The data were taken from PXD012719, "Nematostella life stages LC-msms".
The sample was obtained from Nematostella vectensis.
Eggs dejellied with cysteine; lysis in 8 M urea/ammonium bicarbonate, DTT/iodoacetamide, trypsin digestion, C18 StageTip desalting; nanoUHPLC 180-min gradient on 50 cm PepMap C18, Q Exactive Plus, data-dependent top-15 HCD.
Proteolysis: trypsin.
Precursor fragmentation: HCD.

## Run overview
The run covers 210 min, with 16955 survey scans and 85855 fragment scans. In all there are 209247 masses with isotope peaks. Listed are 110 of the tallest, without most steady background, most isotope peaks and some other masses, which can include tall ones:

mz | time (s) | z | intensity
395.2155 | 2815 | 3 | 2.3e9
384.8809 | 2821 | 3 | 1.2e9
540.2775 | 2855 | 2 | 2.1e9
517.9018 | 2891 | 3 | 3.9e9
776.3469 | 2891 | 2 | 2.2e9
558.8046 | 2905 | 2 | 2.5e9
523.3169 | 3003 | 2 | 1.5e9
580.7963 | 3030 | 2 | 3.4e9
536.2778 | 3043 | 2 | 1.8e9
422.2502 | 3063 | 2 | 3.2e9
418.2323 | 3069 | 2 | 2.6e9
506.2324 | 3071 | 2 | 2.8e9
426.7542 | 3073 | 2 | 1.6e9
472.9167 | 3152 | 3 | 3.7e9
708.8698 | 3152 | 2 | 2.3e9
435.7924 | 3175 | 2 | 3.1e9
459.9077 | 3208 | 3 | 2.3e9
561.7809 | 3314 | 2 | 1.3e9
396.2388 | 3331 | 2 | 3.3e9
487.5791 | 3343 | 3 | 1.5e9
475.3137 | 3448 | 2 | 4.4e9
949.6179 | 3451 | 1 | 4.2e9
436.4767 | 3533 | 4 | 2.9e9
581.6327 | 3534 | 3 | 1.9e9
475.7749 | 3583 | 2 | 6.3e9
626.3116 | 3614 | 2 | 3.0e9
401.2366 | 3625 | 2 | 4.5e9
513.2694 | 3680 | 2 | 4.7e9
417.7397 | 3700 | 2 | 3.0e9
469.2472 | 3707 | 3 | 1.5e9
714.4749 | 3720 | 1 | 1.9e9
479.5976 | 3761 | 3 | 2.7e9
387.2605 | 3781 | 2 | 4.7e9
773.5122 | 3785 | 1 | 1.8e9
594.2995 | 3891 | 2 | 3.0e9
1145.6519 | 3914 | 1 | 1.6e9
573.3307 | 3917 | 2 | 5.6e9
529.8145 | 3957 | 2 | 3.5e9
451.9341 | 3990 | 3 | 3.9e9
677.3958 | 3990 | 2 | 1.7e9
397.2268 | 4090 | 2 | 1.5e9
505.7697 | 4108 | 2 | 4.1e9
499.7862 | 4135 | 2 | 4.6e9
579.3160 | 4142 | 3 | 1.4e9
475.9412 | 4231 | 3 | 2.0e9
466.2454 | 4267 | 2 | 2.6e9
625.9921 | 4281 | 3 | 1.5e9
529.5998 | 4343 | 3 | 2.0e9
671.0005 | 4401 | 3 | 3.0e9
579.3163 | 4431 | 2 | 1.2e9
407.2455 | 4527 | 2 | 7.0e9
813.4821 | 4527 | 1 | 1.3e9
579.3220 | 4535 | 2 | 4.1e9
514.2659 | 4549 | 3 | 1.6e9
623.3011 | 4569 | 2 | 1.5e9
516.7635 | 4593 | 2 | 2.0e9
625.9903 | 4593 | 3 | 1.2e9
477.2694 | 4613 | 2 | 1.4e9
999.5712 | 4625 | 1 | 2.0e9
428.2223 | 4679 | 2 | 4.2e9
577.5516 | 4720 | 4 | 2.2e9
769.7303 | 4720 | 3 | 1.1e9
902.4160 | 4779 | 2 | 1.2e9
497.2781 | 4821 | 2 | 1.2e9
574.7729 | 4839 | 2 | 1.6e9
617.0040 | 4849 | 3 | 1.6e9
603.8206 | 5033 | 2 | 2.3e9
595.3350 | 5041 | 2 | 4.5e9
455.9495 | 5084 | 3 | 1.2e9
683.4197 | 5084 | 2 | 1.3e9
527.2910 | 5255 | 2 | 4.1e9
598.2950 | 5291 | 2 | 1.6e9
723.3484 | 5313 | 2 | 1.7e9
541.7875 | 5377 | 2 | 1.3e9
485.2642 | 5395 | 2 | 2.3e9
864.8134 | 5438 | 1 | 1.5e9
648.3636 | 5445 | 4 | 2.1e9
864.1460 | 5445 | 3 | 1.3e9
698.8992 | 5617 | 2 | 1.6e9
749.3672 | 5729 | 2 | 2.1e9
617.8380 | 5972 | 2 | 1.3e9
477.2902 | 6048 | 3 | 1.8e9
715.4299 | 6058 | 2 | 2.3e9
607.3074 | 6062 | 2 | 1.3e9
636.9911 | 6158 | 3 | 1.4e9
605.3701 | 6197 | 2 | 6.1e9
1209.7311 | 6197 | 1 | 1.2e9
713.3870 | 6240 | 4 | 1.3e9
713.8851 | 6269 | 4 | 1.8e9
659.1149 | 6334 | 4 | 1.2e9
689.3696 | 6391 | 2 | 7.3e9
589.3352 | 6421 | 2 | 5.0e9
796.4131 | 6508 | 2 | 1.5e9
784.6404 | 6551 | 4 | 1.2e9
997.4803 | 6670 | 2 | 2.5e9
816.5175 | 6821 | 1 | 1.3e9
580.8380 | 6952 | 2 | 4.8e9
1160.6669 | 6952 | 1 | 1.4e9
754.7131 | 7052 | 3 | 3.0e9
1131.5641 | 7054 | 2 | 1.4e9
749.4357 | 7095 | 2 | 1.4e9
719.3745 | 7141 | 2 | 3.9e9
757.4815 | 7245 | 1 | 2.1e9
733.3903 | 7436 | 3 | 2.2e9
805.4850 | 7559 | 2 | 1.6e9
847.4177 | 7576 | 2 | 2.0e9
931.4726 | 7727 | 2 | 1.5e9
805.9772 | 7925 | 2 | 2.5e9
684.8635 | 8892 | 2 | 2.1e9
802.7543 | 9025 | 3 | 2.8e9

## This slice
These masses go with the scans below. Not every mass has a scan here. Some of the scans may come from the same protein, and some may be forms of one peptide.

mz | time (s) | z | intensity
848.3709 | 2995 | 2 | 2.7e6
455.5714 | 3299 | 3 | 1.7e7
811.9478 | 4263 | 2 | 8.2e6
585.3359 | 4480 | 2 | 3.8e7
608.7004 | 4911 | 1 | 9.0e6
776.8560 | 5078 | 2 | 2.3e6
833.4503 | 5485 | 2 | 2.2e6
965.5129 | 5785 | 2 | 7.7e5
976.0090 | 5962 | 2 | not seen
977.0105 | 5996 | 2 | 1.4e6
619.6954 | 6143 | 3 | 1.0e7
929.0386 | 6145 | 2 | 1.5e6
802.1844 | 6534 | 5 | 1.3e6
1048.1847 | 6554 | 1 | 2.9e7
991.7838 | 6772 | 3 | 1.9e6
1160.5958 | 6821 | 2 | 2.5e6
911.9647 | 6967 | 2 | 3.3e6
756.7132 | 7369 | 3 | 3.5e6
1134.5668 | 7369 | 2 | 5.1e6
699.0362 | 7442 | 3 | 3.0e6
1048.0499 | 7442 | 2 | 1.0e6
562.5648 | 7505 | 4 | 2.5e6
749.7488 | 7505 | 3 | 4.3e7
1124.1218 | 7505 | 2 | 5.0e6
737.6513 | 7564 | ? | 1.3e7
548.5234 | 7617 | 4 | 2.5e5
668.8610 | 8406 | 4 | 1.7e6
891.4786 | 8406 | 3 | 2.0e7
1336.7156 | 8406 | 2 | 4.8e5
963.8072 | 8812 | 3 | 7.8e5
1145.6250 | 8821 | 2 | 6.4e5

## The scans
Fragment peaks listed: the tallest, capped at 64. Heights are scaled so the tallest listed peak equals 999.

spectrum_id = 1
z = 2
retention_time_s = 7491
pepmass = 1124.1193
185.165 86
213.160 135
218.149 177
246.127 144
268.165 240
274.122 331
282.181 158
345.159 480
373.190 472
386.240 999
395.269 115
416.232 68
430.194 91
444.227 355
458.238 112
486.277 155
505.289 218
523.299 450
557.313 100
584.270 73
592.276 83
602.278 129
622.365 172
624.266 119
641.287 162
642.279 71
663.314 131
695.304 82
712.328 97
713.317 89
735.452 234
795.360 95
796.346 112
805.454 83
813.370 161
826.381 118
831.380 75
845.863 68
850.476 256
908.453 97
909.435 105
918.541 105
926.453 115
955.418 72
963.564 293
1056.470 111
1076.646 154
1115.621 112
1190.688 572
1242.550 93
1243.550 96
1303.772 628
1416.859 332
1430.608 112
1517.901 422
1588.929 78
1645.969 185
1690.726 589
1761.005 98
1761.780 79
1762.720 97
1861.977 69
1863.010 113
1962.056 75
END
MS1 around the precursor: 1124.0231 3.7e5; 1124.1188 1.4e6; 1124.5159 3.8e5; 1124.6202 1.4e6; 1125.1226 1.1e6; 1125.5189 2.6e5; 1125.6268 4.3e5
Assignment: ATISNDGATIINLLDIVHPAAK (high)
Protein: T-complex protein 1 subunit eta (NEMVEDRAFT_v1g238513, A7RIF0)
What each peak is: 185.165: internal-IV-CO; 213.160: internal-IV; 218.149: y2; 268.165: b3-H2O; 386.240: y4; 430.194: internal-ISND; 523.299: y5; 584.270: b6-H2O; 602.278: b6; 622.365: y6; 641.287: b7-H2O; 642.279: b7-NH3; 712.328: b8-H2O; 713.317: b8-NH3; 735.452: y7; 813.370: b9-H2O; 831.380: b9; 850.476: y8; 926.453: b10-H2O; 963.564: y9; 1076.646: y10; 1190.688: y11; 1303.772: y12; 1416.859: y13; 1517.901: y14; 1588.929: y15; 1645.969: y16; 1761.005: y17; 1962.056: y19

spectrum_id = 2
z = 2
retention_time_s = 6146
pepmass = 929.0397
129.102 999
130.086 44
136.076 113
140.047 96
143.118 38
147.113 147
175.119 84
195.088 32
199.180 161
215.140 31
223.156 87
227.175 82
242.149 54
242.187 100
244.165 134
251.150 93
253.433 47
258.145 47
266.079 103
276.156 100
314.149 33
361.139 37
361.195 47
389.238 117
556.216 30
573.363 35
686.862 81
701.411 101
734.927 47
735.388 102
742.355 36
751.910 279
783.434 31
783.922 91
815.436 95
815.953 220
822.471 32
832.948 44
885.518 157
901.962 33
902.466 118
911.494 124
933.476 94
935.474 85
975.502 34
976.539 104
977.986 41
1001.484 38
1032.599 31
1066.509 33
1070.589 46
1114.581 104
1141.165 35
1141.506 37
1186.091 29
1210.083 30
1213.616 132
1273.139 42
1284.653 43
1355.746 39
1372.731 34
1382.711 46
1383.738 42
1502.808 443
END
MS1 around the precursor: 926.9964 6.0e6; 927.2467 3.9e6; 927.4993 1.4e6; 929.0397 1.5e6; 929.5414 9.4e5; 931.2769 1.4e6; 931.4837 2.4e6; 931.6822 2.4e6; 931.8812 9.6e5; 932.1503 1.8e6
Assignment: ILKPDEVDKFVAIIEK (fairly high)
Protein: Proteasome subunit alpha type (NEMVEDRAFT_v1g179894, A7RMQ8)
What each peak is: 129.102: y1-H2O; 130.086: y1-NH3; 147.113: y1; 199.180: a2; 227.175: b2; 258.145: y2-H2O; 276.156: y2; 389.238: y3; 573.363: y5; 734.927: b13++; 751.910: y13++; 815.953: y14++; 1355.746: b12; 1502.808: y13

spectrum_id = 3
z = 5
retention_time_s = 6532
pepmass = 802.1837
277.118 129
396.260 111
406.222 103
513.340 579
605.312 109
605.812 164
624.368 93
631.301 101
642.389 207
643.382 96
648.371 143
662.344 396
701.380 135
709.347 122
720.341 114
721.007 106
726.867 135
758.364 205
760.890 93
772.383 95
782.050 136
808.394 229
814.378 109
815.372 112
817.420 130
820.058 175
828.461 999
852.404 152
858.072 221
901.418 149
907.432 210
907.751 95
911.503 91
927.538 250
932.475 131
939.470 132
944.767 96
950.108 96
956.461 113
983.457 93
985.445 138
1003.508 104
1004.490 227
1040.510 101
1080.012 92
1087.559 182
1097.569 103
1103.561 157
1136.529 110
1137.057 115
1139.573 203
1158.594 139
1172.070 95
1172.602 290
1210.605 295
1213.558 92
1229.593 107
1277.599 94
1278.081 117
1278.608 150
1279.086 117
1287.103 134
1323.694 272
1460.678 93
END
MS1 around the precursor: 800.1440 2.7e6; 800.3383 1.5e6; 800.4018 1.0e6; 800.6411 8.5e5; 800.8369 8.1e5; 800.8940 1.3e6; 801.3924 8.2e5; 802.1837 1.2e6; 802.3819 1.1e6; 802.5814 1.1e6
Assignment: QKHFQGGQWYGVDINREDIADN(deam)FEAC(cam)VWEPAVVK (medium); QKHFQGGQWYGVDINREDIADNFEAC(cam)VWEPAVVK selected as M+1 (very low)
Deamidation and a 13C precursor both add about 1 Da.
Protein: T-complex protein 1 subunit eta (NEMVEDRAFT_v1g238513, A7RIF0)
What each peak is (first sequence): 406.222: y7-NH3++; 513.340: y5; 624.368: y6-H2O; 642.389: y6; 709.347: b6-NH3; 720.341: b18+++; 814.378: b14-NH3++; 820.058: b21+++; 828.461: y7; 907.432: b23+++; 927.538: y8; 1080.012: b18++; 1087.559: y9; 1136.529: b19++; 1158.594: y10; 1172.070: b20++; 1229.593: b21++; 1278.081: b22-H2O++; 1287.103: b22++; 1460.678: b25++

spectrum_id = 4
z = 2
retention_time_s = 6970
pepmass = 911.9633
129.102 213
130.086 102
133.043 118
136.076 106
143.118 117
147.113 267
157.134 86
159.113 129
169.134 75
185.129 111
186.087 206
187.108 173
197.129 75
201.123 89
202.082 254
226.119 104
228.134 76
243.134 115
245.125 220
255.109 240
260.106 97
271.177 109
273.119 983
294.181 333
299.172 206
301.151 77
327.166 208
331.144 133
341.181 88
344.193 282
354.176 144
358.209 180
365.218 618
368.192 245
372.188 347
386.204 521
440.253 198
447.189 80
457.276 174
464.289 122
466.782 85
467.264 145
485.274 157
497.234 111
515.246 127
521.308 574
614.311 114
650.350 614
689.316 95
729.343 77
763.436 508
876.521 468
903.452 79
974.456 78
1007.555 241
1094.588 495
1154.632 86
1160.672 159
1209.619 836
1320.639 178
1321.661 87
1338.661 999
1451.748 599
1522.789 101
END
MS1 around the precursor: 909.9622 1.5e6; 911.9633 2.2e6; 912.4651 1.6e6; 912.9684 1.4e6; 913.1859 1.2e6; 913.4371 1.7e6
Assignment: VSGGALEDSMLIEGVAFK (high)
Protein: T-complex protein 1 subunit eta (NEMVEDRAFT_v1g238513, A7RIF0)
What each peak is: 129.102: y1-H2O; 130.086: y1-NH3; 147.113: y1; 157.134: internal-AL-CO; 159.113: a2; 185.129: internal-AL; 186.087: internal-GGA; 187.108: b2; 202.082: internal-SGG; 226.119: b3-H2O; 228.134: internal-GVA; 243.134: internal-LE; 273.119: internal-SGGA; 294.181: y2; 299.172: internal-GGAL; 301.151: b4; 344.193: a5; 354.176: b5-H2O; 365.218: y3; 372.188: b5; 447.189: internal-DSML; 457.276: a6; 464.289: y4; 467.264: b6-H2O; 485.274: b6; 521.308: y5; 614.311: b7; 650.350: y6; 729.343: b8; 763.436: y7; 876.521: y8; 903.452: precursor-NH3++; 1007.555: y9; 1094.588: y10; 1209.619: y11; 1338.661: y12; 1451.748: y13; 1522.789: y14

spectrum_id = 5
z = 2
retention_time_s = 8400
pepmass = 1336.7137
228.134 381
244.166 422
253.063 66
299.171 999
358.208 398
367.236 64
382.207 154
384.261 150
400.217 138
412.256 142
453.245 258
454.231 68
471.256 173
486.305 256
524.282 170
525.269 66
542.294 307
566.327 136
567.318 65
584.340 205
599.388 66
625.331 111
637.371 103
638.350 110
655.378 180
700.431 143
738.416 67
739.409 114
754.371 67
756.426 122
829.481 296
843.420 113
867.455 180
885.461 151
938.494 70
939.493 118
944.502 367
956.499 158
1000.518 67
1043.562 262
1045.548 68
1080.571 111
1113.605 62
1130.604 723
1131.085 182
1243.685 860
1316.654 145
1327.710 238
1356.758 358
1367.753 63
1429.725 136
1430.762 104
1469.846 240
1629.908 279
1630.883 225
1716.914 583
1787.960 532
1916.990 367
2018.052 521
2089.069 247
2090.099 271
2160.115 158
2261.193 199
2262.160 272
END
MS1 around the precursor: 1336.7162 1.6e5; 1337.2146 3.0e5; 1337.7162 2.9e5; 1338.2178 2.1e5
Assignment: INAITAATEASC(cam)LILSVDETIKNPK (high)
Protein: T-complex protein 1 subunit eta (NEMVEDRAFT_v1g238513, A7RIF0)
What each peak is: 228.134: b2; 244.166: y2; 299.171: b3; 358.208: y3; 384.261: a4; 400.217: internal-NAIT; 412.256: b4; 486.305: y4; 566.327: b6-H2O; 567.318: b6-NH3; 584.340: b6; 599.388: y5; 637.371: b7-H2O; 638.350: b7-NH3; 655.378: b7; 700.431: y6; 738.416: b8-H2O; 739.409: b8-NH3; 756.426: b8; 829.481: y7; 867.455: b9-H2O; 885.461: b9; 938.494: b10-H2O; 939.493: b10-NH3; 944.502: y8; 956.499: b10; 1000.518: y18-H2O++; 1043.562: y9; 1080.571: y20++; 1130.604: y10; 1131.085: y21++; 1243.685: y11; 1316.654: b13; 1327.710: precursor-H2O++; 1356.758: y12; 1429.725: b14; 1469.846: y13; 1629.908: y14; 1716.914: y15; 1787.960: y16; 1916.990: y17; 2018.052: y18; 2089.069: y19; 2160.115: y20; 2261.193: y21

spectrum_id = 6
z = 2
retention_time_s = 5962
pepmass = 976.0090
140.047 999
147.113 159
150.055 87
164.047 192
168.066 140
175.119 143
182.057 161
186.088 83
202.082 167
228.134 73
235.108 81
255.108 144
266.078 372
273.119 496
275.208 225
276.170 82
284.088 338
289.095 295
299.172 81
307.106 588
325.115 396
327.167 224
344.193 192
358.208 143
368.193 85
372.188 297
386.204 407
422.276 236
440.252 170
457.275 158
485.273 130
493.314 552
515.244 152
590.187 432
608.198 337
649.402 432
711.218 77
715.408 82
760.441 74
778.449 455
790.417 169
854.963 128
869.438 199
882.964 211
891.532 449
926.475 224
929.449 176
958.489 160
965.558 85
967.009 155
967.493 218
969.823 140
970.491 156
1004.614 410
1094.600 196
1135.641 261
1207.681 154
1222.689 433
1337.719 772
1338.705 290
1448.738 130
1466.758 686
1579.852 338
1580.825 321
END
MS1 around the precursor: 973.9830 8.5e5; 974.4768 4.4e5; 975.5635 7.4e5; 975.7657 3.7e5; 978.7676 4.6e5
Against scan 4, this peptide measures about 128.09 Da heavier. Recurring here: scan 4's b5, b6 and y1. Moved by the same mass: scan 4's y2 to 422.276 (y3 here), y3 to 493.314 (y4 here), y5 to 649.402 (y6 here), y6 to 778.449 (y7 here), y7 to 891.532 (y8 here).
Assignment: VSGGALEDSMLIEGVAFKK (fairly high)
Protein: T-complex protein 1 subunit eta (NEMVEDRAFT_v1g238513, A7RIF0)
What each peak is: 147.113: y1; 186.088: internal-GGA; 202.082: internal-SGG; 228.134: internal-GVA; 273.119: internal-SGGA; 275.208: y2; 276.170: internal-FK; 299.172: internal-GGAL; 344.193: a5; 372.188: b5; 422.276: y3; 457.275: a6; 485.273: b6; 493.314: y4; 649.402: y6; 760.441: y7-H2O; 778.449: y7; 790.417: y14++; 882.964: y17++; 891.532: y8; 926.475: y18++; 967.009: precursor-H2O++; 967.493: precursor-NH3++; 1004.614: y9; 1222.689: y11; 1337.719: y12; 1448.738: y13-H2O; 1466.758: y13; 1579.852: y14

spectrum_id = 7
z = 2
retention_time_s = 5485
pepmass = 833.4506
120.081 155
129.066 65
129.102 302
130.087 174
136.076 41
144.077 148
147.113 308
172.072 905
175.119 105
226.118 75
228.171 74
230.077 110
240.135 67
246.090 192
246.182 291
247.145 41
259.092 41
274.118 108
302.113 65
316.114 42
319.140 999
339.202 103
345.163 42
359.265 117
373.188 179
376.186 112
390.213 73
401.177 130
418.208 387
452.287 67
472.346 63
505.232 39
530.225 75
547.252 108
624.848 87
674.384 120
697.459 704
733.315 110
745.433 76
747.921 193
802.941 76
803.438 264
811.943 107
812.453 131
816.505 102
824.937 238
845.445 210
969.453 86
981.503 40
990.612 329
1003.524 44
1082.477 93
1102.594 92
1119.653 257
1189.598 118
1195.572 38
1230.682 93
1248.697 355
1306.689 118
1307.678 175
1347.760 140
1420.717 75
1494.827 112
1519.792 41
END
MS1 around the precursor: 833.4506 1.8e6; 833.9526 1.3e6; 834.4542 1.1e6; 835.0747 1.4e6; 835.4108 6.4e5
Assignment: (carb)-QFVEEGVHPQIIVK (fairly high)
Protein: T-complex protein 1 subunit eta (NEMVEDRAFT_v1g238513, A7RIF0)
What each peak is: 120.081: imm F; 129.102: y1-H2O; 130.087: y1-NH3; 144.077: a1; 147.113: y1; 172.072: b1; 226.118: internal-PQ; 228.171: y2-H2O; 246.182: y2; 247.145: internal-FV; 259.092: internal-EE; 302.113: b2-NH3; 316.114: internal-EEG; 319.140: b2; 339.202: internal-PQI; 359.265: y3; 376.186: internal-FVE; 390.213: a3; 401.177: b3-NH3; 418.208: b3; 452.287: internal-PQII; 472.346: y4; 505.232: internal-FVEE; 530.225: b4-NH3; 547.252: b4; 624.848: y11++; 674.384: y12++; 697.459: y6; 733.315: b6; 747.921: y13++; 824.937: precursor-NH3++; 969.453: b8; 990.612: y9; 1119.653: y10; 1230.682: y11-H2O; 1248.697: y11; 1347.760: y12; 1420.717: b12; 1494.827: y13; 1519.792: b13

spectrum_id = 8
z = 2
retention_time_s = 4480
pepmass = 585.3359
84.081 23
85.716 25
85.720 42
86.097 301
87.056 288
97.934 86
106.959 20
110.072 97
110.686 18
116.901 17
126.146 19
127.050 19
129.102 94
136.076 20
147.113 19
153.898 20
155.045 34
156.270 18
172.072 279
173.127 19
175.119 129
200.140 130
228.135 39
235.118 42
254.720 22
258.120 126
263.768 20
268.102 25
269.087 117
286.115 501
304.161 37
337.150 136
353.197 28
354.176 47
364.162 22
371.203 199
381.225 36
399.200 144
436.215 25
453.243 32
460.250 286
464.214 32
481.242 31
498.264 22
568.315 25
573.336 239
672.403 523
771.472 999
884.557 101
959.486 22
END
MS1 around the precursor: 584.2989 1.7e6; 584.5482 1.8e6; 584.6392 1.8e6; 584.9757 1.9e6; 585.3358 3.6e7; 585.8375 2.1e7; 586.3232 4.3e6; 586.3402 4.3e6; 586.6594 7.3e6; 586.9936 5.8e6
Assignment: GNNIVVLGVER (high)
Protein: Proteasome subunit alpha type (NEMVEDRAFT_v1g179894, A7RMQ8)
What each peak is: 86.097: imm L/I; 87.056: imm N; 155.045: b2-NH3; 172.072: b2; 175.119: y1; 200.140: internal-NI-CO; 228.135: internal-NI; 258.120: a3; 268.102: b3-H2O; 269.087: b3-NH3; 286.115: b3; 304.161: y2; 371.203: a4; 399.200: b4; 460.250: y4; 481.242: b5-NH3; 498.264: b5; 573.336: y5; 672.403: y6; 771.472: y7; 884.557: y8

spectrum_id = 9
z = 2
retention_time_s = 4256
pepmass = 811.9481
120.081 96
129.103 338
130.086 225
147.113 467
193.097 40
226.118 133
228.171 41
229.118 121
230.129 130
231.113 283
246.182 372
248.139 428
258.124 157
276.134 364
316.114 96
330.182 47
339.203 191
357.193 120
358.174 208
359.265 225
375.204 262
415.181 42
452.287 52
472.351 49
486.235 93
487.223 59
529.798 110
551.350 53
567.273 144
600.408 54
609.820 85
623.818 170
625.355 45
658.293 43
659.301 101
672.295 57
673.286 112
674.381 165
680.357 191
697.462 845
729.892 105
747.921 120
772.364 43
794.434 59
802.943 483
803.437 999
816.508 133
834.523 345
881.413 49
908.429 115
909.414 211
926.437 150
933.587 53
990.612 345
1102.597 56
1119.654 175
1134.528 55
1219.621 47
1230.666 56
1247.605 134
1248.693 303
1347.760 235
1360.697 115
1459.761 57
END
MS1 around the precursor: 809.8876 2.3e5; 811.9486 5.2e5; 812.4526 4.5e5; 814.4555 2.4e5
Relative to scan 7, the neutral mass is about 43.01 Da lighter. Recurring here: that scan's y4, y6, y9, y10, y11, y12, y12++ and y13++. Moved by the same mass: that scan's b2 to 276.134, b3 to 375.204, b8 to 926.437.
Assignment: QFVEEGVHPQIIVK (high)
Protein: T-complex protein 1 subunit eta (NEMVEDRAFT_v1g238513, A7RIF0)
What each peak is: 120.081: imm F; 129.103: y1-H2O; 130.086: y1-NH3; 147.113: y1; 226.118: internal-PQ; 228.171: y2-H2O; 229.118: internal-VE; 246.182: y2; 248.139: a2; 258.124: b2-H2O; 276.134: b2; 316.114: internal-EEG; 339.203: internal-PQI; 357.193: b3-H2O; 358.174: b3-NH3; 359.265: y3; 375.204: b3; 415.181: internal-VEEG; 452.287: internal-PQII; 472.351: y4; 486.235: b4-H2O; 487.223: b4-NH3; 567.273: b10-H2O++; 600.408: y5; 623.818: b11-H2O++; 672.295: b6-H2O; 673.286: b6-NH3; 674.381: y12++; 680.357: b12-H2O++; 697.462: y6; 729.892: b13-H2O++; 747.921: y13++; 802.943: precursor-H2O++; 803.437: precursor-NH3++; 834.523: y7; 908.429: b8-H2O; 909.414: b8-NH3; 926.437: b8; 933.587: y8; 990.612: y9; 1119.654: y10; 1134.528: b10-NH3; 1247.605: b11-NH3; 1248.693: y11; 1347.760: y12; 1360.697: b12-NH3; 1459.761: b13-NH3

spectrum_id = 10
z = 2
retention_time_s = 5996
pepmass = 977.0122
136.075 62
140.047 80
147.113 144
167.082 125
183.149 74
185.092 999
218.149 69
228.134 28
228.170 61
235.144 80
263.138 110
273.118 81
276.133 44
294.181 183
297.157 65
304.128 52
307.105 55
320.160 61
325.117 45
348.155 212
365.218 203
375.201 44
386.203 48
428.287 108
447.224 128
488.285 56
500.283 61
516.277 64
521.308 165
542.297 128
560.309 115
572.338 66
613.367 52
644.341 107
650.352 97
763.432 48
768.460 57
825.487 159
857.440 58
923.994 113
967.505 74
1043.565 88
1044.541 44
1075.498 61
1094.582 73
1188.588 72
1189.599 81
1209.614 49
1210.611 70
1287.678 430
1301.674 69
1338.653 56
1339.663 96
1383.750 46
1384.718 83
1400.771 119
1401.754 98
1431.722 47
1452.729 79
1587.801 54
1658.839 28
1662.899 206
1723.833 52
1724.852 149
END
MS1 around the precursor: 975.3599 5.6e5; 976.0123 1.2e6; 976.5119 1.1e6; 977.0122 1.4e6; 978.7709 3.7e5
Assignment: KVSGGALEDSMLIEGVAFK selected as M+2 (high)
Protein: T-complex protein 1 subunit eta (NEMVEDRAFT_v1g238513, A7RIF0)
What each peak is: 147.113: y1; 228.134: internal-GVA; 228.170: b2; 273.118: internal-SGGA; 294.181: y2; 365.218: y3; 375.201: internal-GVAF; 500.283: b6; 521.308: y5; 613.367: b7; 650.352: y6; 763.432: y7; 857.440: b9; 967.505: precursor-NH3++; 1075.498: b11; 1094.582: y10; 1188.588: b12; 1189.599: b12 13C; 1209.614: y11; 1210.611: y11 13C; 1301.674: b13; 1338.653: y12; 1339.663: y12 13C; 1723.833: y17

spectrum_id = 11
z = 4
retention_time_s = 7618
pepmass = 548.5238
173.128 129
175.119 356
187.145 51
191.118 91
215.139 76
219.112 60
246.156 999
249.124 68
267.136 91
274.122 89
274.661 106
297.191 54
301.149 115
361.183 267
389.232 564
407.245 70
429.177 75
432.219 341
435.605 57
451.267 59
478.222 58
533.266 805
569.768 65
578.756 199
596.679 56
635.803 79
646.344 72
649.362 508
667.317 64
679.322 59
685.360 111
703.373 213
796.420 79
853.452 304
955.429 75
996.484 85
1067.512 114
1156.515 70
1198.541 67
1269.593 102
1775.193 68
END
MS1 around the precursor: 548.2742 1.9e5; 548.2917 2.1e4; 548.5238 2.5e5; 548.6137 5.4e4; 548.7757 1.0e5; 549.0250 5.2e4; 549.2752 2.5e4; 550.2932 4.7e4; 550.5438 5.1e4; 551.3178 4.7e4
Assignment: IC(cam)TLDDHVLMAFAGLTADAR selected as M+1 (high)
Protein: Proteasome subunit alpha type (NEMVEDRAFT_v1g179894, A7RMQ8)
What each peak is: 175.119: y1; 187.145: internal-TL-CO; 191.118: internal-AF-CO; 215.139: internal-TL; 219.112: internal-AF; 246.156: y2; 267.136: y5++; 274.122: b2; 361.183: y3; 432.219: y4; 533.266: y5; 646.344: y6; 685.360: y7-H2O; 703.373: y7; 1067.512: b9; 1198.541: b10; 1269.593: b11

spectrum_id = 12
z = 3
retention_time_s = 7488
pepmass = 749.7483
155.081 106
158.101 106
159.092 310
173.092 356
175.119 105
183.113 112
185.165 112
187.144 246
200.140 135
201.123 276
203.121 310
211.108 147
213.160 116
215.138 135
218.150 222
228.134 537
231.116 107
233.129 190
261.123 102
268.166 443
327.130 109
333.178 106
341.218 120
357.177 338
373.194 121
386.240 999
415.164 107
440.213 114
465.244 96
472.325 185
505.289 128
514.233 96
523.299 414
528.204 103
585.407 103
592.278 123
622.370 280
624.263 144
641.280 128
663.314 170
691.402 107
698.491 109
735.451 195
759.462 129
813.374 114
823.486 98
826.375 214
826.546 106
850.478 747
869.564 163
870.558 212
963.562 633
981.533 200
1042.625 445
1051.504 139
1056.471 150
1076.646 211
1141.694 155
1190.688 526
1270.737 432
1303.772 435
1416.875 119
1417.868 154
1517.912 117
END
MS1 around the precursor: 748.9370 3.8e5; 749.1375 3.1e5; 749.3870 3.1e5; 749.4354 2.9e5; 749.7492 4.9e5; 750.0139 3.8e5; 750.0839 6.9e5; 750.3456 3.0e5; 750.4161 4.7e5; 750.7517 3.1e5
The same neutral mass as scan 1, in a different charge state and at about the same time. Recurring here: scan 1's y6, y7, y8, y9, y10, y11, y12 and y14.
Assignment: ATISNDGATIINLLDIVHPAAK (high)
Protein: T-complex protein 1 subunit eta (NEMVEDRAFT_v1g238513, A7RIF0)
What each peak is: 155.081: b2-H2O; 173.092: b2; 185.165: internal-IV-CO; 187.144: internal-TI-CO; 200.140: y2-H2O; 201.123: y2-NH3; 213.160: internal-IV; 215.138: internal-TI; 218.150: y2; 228.134: internal-IN; 268.166: b3-H2O; 341.218: internal-IIN; 386.240: y4; 465.244: internal-DIVH; 523.299: y5; 622.370: y6; 735.451: y7; 759.462: y14++; 813.374: b9-H2O; 823.486: y16++; 850.478: y8; 963.562: y9; 981.533: y19++; 1076.646: y10; 1190.688: y11; 1303.772: y12; 1517.912: y14

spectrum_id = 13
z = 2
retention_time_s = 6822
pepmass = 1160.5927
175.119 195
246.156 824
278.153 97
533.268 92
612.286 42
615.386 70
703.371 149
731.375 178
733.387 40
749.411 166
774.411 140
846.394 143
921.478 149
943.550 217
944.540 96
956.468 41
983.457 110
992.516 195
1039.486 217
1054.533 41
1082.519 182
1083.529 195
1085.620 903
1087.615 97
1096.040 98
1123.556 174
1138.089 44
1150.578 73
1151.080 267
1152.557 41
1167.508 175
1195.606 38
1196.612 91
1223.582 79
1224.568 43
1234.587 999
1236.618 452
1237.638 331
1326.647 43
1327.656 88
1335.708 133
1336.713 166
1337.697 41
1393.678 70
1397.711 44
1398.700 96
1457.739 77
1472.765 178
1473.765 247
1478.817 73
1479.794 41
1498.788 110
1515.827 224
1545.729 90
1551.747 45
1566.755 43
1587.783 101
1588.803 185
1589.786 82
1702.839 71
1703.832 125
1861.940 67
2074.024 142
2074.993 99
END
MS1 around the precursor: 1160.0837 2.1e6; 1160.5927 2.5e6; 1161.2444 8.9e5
Assignment: KIC(cam)TLDDHVLMAFAGLTADAR selected as M+2 (high)
Protein: Proteasome subunit alpha type (NEMVEDRAFT_v1g179894, A7RMQ8)
What each peak is: 175.119: y1; 246.156: y2; 533.268: y5; 703.371: y7; 731.375: b6; 774.411: y8; 846.394: b7; 921.478: y9; 983.457: b8; 992.516: y10; 1054.533: a9; 1082.519: b9; 1083.529: b9 13C; 1123.556: y11; 1150.578: precursor-H2O++; 1151.080: precursor-NH3++; 1195.606: b10; 1196.612: b10 13C; 1236.618: y12; 1326.647: b11; 1327.656: b11 13C; 1335.708: y13; 1336.713: y13 13C; 1397.711: b12; 1472.765: y14; 1473.765: y14 13C; 1587.783: y15; 1702.839: y16; 1703.832: y16 13C

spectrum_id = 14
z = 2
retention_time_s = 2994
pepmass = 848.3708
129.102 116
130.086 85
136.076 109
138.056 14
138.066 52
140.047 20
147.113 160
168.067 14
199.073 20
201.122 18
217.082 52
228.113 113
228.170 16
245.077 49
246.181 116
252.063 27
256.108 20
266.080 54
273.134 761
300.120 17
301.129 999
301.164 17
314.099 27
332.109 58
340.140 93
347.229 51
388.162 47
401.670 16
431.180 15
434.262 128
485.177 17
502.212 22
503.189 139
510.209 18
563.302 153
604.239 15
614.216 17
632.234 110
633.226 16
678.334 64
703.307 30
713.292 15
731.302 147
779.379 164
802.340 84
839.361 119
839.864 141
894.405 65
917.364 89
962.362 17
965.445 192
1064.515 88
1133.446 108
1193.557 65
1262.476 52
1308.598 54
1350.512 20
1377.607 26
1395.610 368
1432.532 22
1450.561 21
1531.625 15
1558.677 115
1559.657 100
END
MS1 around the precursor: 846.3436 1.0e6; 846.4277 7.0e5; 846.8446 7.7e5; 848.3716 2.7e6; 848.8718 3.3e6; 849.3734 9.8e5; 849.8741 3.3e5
Assignment: unidentified

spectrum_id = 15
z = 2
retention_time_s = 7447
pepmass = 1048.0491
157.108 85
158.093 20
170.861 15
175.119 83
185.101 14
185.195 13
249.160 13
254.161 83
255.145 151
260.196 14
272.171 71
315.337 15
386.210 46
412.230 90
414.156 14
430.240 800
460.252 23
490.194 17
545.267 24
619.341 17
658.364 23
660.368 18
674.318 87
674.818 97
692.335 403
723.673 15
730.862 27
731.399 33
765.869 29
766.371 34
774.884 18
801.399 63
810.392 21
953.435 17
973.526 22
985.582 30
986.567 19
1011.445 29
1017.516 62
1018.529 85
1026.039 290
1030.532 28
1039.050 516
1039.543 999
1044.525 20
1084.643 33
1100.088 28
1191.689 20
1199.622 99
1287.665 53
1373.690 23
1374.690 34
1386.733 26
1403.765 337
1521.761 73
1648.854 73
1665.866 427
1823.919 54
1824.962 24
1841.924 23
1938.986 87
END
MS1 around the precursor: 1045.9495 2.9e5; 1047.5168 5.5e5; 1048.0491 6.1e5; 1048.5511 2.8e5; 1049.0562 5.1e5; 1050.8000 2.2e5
Assignment: RPFGISTLIVGFDFDGTPR (high)
Protein: Proteasome subunit alpha type (NEMVEDRAFT_v1g179894, A7RMQ8)
What each peak is: 157.108: y1-H2O; 158.093: y1-NH3; 175.119: y1; 254.161: b2; 255.145: y2-NH3; 272.171: y2; 412.230: y4-H2O; 430.240: y4; 545.267: y5; 658.364: b6; 674.318: y6-H2O; 692.335: y6; 985.582: b9; 1011.445: y9; 1039.050: precursor-H2O++; 1039.543: precursor-NH3++; 1084.643: b10; 1386.733: b13-NH3; 1403.765: b13; 1648.854: b15-NH3; 1665.866: b15; 1823.919: b17; 1841.924: y17; 1938.986: y18

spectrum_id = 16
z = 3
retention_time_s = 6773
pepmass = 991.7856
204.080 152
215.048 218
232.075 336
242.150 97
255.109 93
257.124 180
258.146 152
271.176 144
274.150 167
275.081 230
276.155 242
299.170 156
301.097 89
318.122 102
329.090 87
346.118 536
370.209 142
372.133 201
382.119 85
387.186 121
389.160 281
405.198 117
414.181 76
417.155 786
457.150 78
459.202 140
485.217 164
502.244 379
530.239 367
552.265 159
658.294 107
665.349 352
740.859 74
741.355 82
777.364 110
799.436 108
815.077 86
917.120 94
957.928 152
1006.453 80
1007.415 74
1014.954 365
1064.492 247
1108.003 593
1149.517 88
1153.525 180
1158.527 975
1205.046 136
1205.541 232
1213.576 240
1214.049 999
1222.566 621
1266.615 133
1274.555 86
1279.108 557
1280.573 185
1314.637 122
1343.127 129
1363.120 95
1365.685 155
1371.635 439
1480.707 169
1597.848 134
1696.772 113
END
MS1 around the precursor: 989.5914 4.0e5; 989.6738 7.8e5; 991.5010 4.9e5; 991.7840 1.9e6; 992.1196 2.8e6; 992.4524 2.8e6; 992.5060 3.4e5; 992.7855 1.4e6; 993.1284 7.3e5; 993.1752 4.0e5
Assignment: AC(cam)GGAIQTSVNSMTDDVLGRC(cam)DLFEEK (high)
Protein: T-complex protein 1 subunit eta (NEMVEDRAFT_v1g238513, A7RIF0)
What each peak is: 204.080: a2; 232.075: b2; 242.150: internal-IQ; 258.146: y2-H2O; 275.081: internal-C(cam)GG; 276.155: y2; 299.170: internal-GGAI; 318.122: a4; 346.118: b4; 370.209: internal-GAIQ; 387.186: y3-H2O; 389.160: a5; 405.198: y3; 417.155: b5; 502.244: a6; 530.239: b6; 552.265: y4; 658.294: b7; 665.349: y5; 740.859: y12++; 741.355: y12++ 13C; 957.928: y16++; 1014.954: y17++; 1064.492: y18++; 1108.003: y19++; 1149.517: y20-H2O++; 1153.525: y9; 1158.527: y20++; 1214.049: y21-NH3++; 1222.566: y21++; 1266.615: y10; 1279.108: y22++; 1343.127: y24++; 1363.120: y25-NH3++; 1365.685: y11; 1371.635: y25++; 1480.707: y12; 1696.772: y14

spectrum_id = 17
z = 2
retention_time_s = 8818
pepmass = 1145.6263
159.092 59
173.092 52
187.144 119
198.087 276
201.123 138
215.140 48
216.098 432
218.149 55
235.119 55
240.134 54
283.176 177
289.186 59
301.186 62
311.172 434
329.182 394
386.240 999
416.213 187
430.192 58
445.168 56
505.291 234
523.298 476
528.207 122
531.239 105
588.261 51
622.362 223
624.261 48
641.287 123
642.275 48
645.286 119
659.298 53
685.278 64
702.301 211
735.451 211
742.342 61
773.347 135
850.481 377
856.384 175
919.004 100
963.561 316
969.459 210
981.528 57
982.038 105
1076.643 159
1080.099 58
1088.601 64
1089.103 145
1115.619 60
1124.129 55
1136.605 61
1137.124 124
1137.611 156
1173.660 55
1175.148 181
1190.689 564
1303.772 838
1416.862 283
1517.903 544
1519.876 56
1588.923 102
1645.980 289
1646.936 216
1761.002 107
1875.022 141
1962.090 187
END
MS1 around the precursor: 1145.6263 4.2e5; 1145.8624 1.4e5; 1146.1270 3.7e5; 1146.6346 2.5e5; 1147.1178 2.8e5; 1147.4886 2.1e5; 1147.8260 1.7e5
Against scan 1, this peptide measures about 43.01 Da heavier. Shared peaks include scan 1's y11, y12, y13, y14, y15, y16, y17 and y19. Moved by the same mass: scan 1's b6 to 645.286.
Assignment: (carb)-ATISNDGATIINLLDIVHPAAK (fairly high)
Protein: T-complex protein 1 subunit eta (NEMVEDRAFT_v1g238513, A7RIF0)
What each peak is: 173.092: internal-AT; 187.144: internal-TI-CO; 198.087: b2-H2O; 201.123: y2-NH3; 215.140: internal-TI; 216.098: b2; 218.149: y2; 235.119: internal-HP; 240.134: internal-PAA; 289.186: y3; 301.186: a3; 311.172: b3-H2O; 329.182: b3; 386.240: y4; 416.213: b4; 430.192: internal-ISND; 523.298: y5; 622.362: y6; 645.286: b6; 685.278: b7-NH3; 702.301: b7; 735.451: y7; 773.347: b8; 850.481: y8; 856.384: b9-H2O; 963.561: y9; 969.459: b10-H2O; 981.528: y19++; 982.038: y19++ 13C; 1076.643: y10; 1080.099: y21-NH3++; 1088.601: y21++; 1089.103: y21++ 13C; 1136.605: precursor-H2O++; 1137.124: precursor-NH3++; 1173.660: y11-NH3; 1190.689: y11; 1303.772: y12; 1416.862: y13; 1517.903: y14; 1588.923: y15; 1645.980: y16; 1761.002: y17; 1875.022: y18; 1962.090: y19

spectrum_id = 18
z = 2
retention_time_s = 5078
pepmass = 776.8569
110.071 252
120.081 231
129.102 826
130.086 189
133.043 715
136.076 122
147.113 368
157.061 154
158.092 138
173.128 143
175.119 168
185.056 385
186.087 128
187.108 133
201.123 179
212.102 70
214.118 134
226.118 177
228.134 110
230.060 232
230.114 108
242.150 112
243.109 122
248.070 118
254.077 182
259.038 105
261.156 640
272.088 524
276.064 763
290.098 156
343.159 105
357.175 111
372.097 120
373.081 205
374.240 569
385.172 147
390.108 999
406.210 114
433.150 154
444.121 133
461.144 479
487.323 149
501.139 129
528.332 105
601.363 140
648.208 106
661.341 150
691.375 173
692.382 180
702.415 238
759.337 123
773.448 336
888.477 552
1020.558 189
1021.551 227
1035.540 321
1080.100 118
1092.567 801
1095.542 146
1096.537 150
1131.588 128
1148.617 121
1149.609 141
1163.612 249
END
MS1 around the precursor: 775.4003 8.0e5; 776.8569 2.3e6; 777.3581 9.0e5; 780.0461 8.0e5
Assignment: C(cam)DNAGFDATNILNK (high)
Protein: T-complex protein 1 subunit eta (NEMVEDRAFT_v1g238513, A7RIF0)
What each peak is: 120.081: imm F; 129.102: y1-H2O; 130.086: y1-NH3; 133.043: a1; 147.113: y1; 158.092: internal-NA-CO; 186.087: internal-NA; 228.134: internal-NI; 243.109: internal-NAG; 248.070: a2; 261.156: y2; 276.064: b2; 372.097: b3-H2O; 373.081: b3-NH3; 374.240: y3; 390.108: b3; 433.150: a4; 444.121: b4-NH3; 461.144: b4; 487.323: y4; 501.139: b5-NH3; 601.363: y5; 648.208: b6-NH3; 702.415: y6; 773.448: y7; 888.477: y8; 1035.540: y9; 1092.567: y10; 1163.612: y11

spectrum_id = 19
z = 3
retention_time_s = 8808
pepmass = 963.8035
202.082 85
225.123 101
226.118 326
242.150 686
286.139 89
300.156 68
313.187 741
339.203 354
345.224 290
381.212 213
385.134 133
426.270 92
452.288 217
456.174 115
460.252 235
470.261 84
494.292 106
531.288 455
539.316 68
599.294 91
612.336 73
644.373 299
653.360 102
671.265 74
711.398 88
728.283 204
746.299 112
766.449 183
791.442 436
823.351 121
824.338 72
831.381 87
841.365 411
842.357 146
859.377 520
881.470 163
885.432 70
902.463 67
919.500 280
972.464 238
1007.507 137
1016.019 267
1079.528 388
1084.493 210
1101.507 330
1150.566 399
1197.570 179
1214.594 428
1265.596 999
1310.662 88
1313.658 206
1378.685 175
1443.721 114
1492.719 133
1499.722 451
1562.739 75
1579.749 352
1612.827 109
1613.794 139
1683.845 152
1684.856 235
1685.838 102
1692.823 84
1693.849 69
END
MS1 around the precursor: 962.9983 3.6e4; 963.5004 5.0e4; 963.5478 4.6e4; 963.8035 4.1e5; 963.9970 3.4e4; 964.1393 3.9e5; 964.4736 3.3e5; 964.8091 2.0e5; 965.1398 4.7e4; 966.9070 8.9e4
Assignment: EGTDASQGIPQLISNIDAC(cam)QFIADAVR (high)
Protein: T-complex protein 1 subunit eta (NEMVEDRAFT_v1g238513, A7RIF0)
What each peak is: 202.082: internal-SN; 226.118: internal-PQ; 242.150: internal-QL; 286.139: internal-DAV; 300.156: internal-IDA; 339.203: internal-IPQ; 345.224: y3; 385.134: b4-H2O; 452.288: internal-IPQL; 456.174: b5-H2O; 460.252: y4; 531.288: y5; 539.316: internal-PQLIS; 644.373: y6; 653.360: internal-PQLISN; 671.265: b7-H2O; 728.283: b8-H2O; 746.299: b8; 791.442: y7; 831.381: a9; 841.365: b9-H2O; 842.357: b9-NH3; 859.377: b9; 902.463: y8-NH3; 919.500: y8; 1007.507: y18-NH3++; 1016.019: y18++; 1079.528: y9; 1084.493: b11; 1150.566: y10; 1197.570: b12; 1265.596: y11; 1310.662: b13; 1378.685: y12; 1492.719: y13; 1562.739: y14-NH3; 1579.749: y14; 1692.823: y15

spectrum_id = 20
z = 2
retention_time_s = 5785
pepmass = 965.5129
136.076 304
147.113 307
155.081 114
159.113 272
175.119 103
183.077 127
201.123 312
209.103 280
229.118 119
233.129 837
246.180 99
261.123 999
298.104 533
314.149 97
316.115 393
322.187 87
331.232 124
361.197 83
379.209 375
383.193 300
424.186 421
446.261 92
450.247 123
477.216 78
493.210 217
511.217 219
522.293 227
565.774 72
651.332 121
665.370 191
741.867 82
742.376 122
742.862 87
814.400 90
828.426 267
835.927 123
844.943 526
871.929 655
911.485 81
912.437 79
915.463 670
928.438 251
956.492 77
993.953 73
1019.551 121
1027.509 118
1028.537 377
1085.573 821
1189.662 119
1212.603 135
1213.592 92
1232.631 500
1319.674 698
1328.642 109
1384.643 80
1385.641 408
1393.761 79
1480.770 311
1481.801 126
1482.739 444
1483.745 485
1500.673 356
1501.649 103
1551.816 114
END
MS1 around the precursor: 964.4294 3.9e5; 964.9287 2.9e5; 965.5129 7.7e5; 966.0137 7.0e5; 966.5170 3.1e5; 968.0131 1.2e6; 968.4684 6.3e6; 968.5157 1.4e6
Assignment: IQHASGFGIQFNAIDAIK (high)
Protein: TIP41-like protein (NEMVEDRAFT_v1g232080, A7RPF4)
What each peak is: 147.113: y1; 331.232: y3; 361.197: b3-H2O; 379.209: b3; 446.261: y4; 450.247: b4; 835.927: b16++; 844.943: y16++; 911.485: b9; 1019.551: y9; 1189.662: y11; 1393.761: y13; 1480.770: y14; 1551.816: y15

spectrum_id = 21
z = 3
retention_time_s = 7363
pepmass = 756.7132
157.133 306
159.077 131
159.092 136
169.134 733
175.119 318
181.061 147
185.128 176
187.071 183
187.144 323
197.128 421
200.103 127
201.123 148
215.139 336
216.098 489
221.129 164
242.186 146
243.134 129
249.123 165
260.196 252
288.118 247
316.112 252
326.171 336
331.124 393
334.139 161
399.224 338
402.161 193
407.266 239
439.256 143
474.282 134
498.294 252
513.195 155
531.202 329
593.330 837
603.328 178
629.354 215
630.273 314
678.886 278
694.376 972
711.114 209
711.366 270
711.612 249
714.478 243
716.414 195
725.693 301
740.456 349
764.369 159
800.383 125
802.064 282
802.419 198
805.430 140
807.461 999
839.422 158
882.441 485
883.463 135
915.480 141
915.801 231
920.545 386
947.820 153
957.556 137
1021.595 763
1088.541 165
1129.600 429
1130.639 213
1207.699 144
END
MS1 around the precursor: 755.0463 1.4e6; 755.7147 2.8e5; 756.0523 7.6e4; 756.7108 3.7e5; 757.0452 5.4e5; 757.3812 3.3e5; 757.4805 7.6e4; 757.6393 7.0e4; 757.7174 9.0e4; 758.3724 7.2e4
Assignment: SQDAEVGDGTTSVTLLTGEFLK (high)
Protein: T-complex protein 1 subunit eta (NEMVEDRAFT_v1g238513, A7RIF0)
What each peak is: 216.098: b2; 242.186: y2-H2O; 260.196: y2; 288.118: internal-TGE; 316.112: internal-DAE; 331.124: b3; 334.139: internal-GEF; 402.161: b4; 407.266: y3; 513.195: b5-H2O; 531.202: b5; 593.330: y5; 630.273: b6; 694.376: y6; 807.461: y7; 920.545: y8; 1021.595: y9; 1207.699: y11

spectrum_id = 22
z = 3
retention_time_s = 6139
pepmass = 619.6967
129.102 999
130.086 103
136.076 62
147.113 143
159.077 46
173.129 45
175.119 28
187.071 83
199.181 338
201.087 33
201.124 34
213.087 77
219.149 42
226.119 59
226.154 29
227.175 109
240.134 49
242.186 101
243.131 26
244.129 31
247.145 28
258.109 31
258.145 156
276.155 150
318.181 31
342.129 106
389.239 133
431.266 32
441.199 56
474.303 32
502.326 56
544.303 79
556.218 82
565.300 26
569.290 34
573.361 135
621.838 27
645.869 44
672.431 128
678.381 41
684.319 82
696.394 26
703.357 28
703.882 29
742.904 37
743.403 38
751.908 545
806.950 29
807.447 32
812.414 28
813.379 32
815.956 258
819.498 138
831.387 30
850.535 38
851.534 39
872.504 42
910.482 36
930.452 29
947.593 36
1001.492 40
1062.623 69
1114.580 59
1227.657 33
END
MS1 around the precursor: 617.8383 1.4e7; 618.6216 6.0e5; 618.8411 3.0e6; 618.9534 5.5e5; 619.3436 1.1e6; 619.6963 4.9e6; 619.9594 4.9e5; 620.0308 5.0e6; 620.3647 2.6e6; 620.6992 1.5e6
Same neutral mass as scan 2, in a different charge state and at about the same time. Shared peaks include scan 2's b2, y1, y2, y3, y5, y13++ and y14++.
Assignment: ILKPDEVDKFVAIIEK (high)
Protein: Proteasome subunit alpha type (NEMVEDRAFT_v1g179894, A7RMQ8)
What each peak is: 129.102: y1-H2O; 130.086: y1-NH3; 147.113: y1; 199.181: a2; 213.087: internal-PD; 219.149: internal-FV-CO; 226.154: internal-KP; 227.175: b2; 242.186: internal-LK; 244.129: internal-DK; 247.145: internal-FV; 258.145: y2-H2O; 276.155: y2; 318.181: internal-FVA; 342.129: internal-PDE; 389.239: y3; 431.266: internal-FVAI; 441.199: internal-PDEV; 474.303: y8++; 502.326: y4; 544.303: y14+++; 573.361: y5; 645.869: y11++; 672.431: y6; 678.381: b12++; 684.319: internal-PDEVDK; 696.394: b6; 742.904: y13-H2O++; 743.403: y13-NH3++; 751.908: y13++; 806.950: y14-H2O++; 807.447: y14-NH3++; 815.956: y14++; 819.498: y7; 872.504: y15++; 910.482: b8; 947.593: y8; 1062.623: y9

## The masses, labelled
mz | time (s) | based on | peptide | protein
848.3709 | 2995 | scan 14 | no label | -
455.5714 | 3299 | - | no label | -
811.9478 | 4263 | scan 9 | QFVEEGVHPQIIVK | T-complex protein 1 subunit eta (A7RIF0)
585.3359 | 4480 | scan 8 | GNNIVVLGVER | Proteasome subunit alpha type (A7RMQ8)
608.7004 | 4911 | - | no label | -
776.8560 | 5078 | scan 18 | C(cam)DNAGFDATNILNK | T-complex protein 1 subunit eta (A7RIF0)
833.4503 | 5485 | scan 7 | (carb)-QFVEEGVHPQIIVK | T-complex protein 1 subunit eta (A7RIF0)
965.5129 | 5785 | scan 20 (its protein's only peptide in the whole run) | IQHASGFGIQFNAIDAIK | TIP41-like protein (A7RPF4) (rests on one peptide)
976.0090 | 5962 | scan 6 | VSGGALEDSMLIEGVAFKK | T-complex protein 1 subunit eta (A7RIF0)
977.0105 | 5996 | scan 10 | KVSGGALEDSMLIEGVAFK selected as M+2 | T-complex protein 1 subunit eta (A7RIF0)
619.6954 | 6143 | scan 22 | ILKPDEVDKFVAIIEK | Proteasome subunit alpha type (A7RMQ8)
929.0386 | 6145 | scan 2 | ILKPDEVDKFVAIIEK | Proteasome subunit alpha type (A7RMQ8)
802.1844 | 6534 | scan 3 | QKHFQGGQWYGVDINREDIADN(deam)FEAC(cam)VWEPAVVK (uncertain) | T-complex protein 1 subunit eta (A7RIF0)
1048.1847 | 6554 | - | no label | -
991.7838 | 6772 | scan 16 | AC(cam)GGAIQTSVNSMTDDVLGRC(cam)DLFEEK | T-complex protein 1 subunit eta (A7RIF0)
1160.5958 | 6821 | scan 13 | KIC(cam)TLDDHVLMAFAGLTADAR selected as M+2 | Proteasome subunit alpha type (A7RMQ8)
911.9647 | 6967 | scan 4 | VSGGALEDSMLIEGVAFK | T-complex protein 1 subunit eta (A7RIF0)
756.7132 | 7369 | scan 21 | SQDAEVGDGTTSVTLLTGEFLK | T-complex protein 1 subunit eta (A7RIF0)
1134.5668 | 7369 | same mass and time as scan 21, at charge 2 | SQDAEVGDGTTSVTLLTGEFLK | T-complex protein 1 subunit eta (A7RIF0)
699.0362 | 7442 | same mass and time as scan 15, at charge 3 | RPFGISTLIVGFDFDGTPR | Proteasome subunit alpha type (A7RMQ8)
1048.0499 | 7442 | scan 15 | RPFGISTLIVGFDFDGTPR | Proteasome subunit alpha type (A7RMQ8)
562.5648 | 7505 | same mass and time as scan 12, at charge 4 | ATISNDGATIINLLDIVHPAAK | T-complex protein 1 subunit eta (A7RIF0)
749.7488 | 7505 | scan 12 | ATISNDGATIINLLDIVHPAAK | T-complex protein 1 subunit eta (A7RIF0)
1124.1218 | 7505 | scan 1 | ATISNDGATIINLLDIVHPAAK | T-complex protein 1 subunit eta (A7RIF0)
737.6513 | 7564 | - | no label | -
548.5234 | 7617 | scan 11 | IC(cam)TLDDHVLMAFAGLTADAR selected as M+1 | Proteasome subunit alpha type (A7RMQ8)
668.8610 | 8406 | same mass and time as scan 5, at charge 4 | INAITAATEASC(cam)LILSVDETIKNPK | T-complex protein 1 subunit eta (A7RIF0)
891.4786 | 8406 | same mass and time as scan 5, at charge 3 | INAITAATEASC(cam)LILSVDETIKNPK | T-complex protein 1 subunit eta (A7RIF0)
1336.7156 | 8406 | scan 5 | INAITAATEASC(cam)LILSVDETIKNPK | T-complex protein 1 subunit eta (A7RIF0)
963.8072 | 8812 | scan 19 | EGTDASQGIPQLISNIDAC(cam)QFIADAVR | T-complex protein 1 subunit eta (A7RIF0)
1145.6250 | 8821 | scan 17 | (carb)-ATISNDGATIINLLDIVHPAAK | T-complex protein 1 subunit eta (A7RIF0)

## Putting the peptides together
- Scans 1, 3, 4, 5, 6, 7, 9, 10, 12, 16, 17, 18, 19 and 21: 11 peptides of T-complex protein 1 subunit eta (NEMVEDRAFT_v1g238513, A7RIF0). These scans cover residues 10-36, 55-76, 84-105, 109-122, 198-217, 324-350, 449-462 and 465-523 of its 545 residues.
- Scans 2, 8, 11, 13, 15 and 22: 5 peptides of Proteasome subunit alpha type (NEMVEDRAFT_v1g179894, A7RMQ8). These scans cover residues 39-49, 63-83, 127-145 and 221-236 of its 255 residues.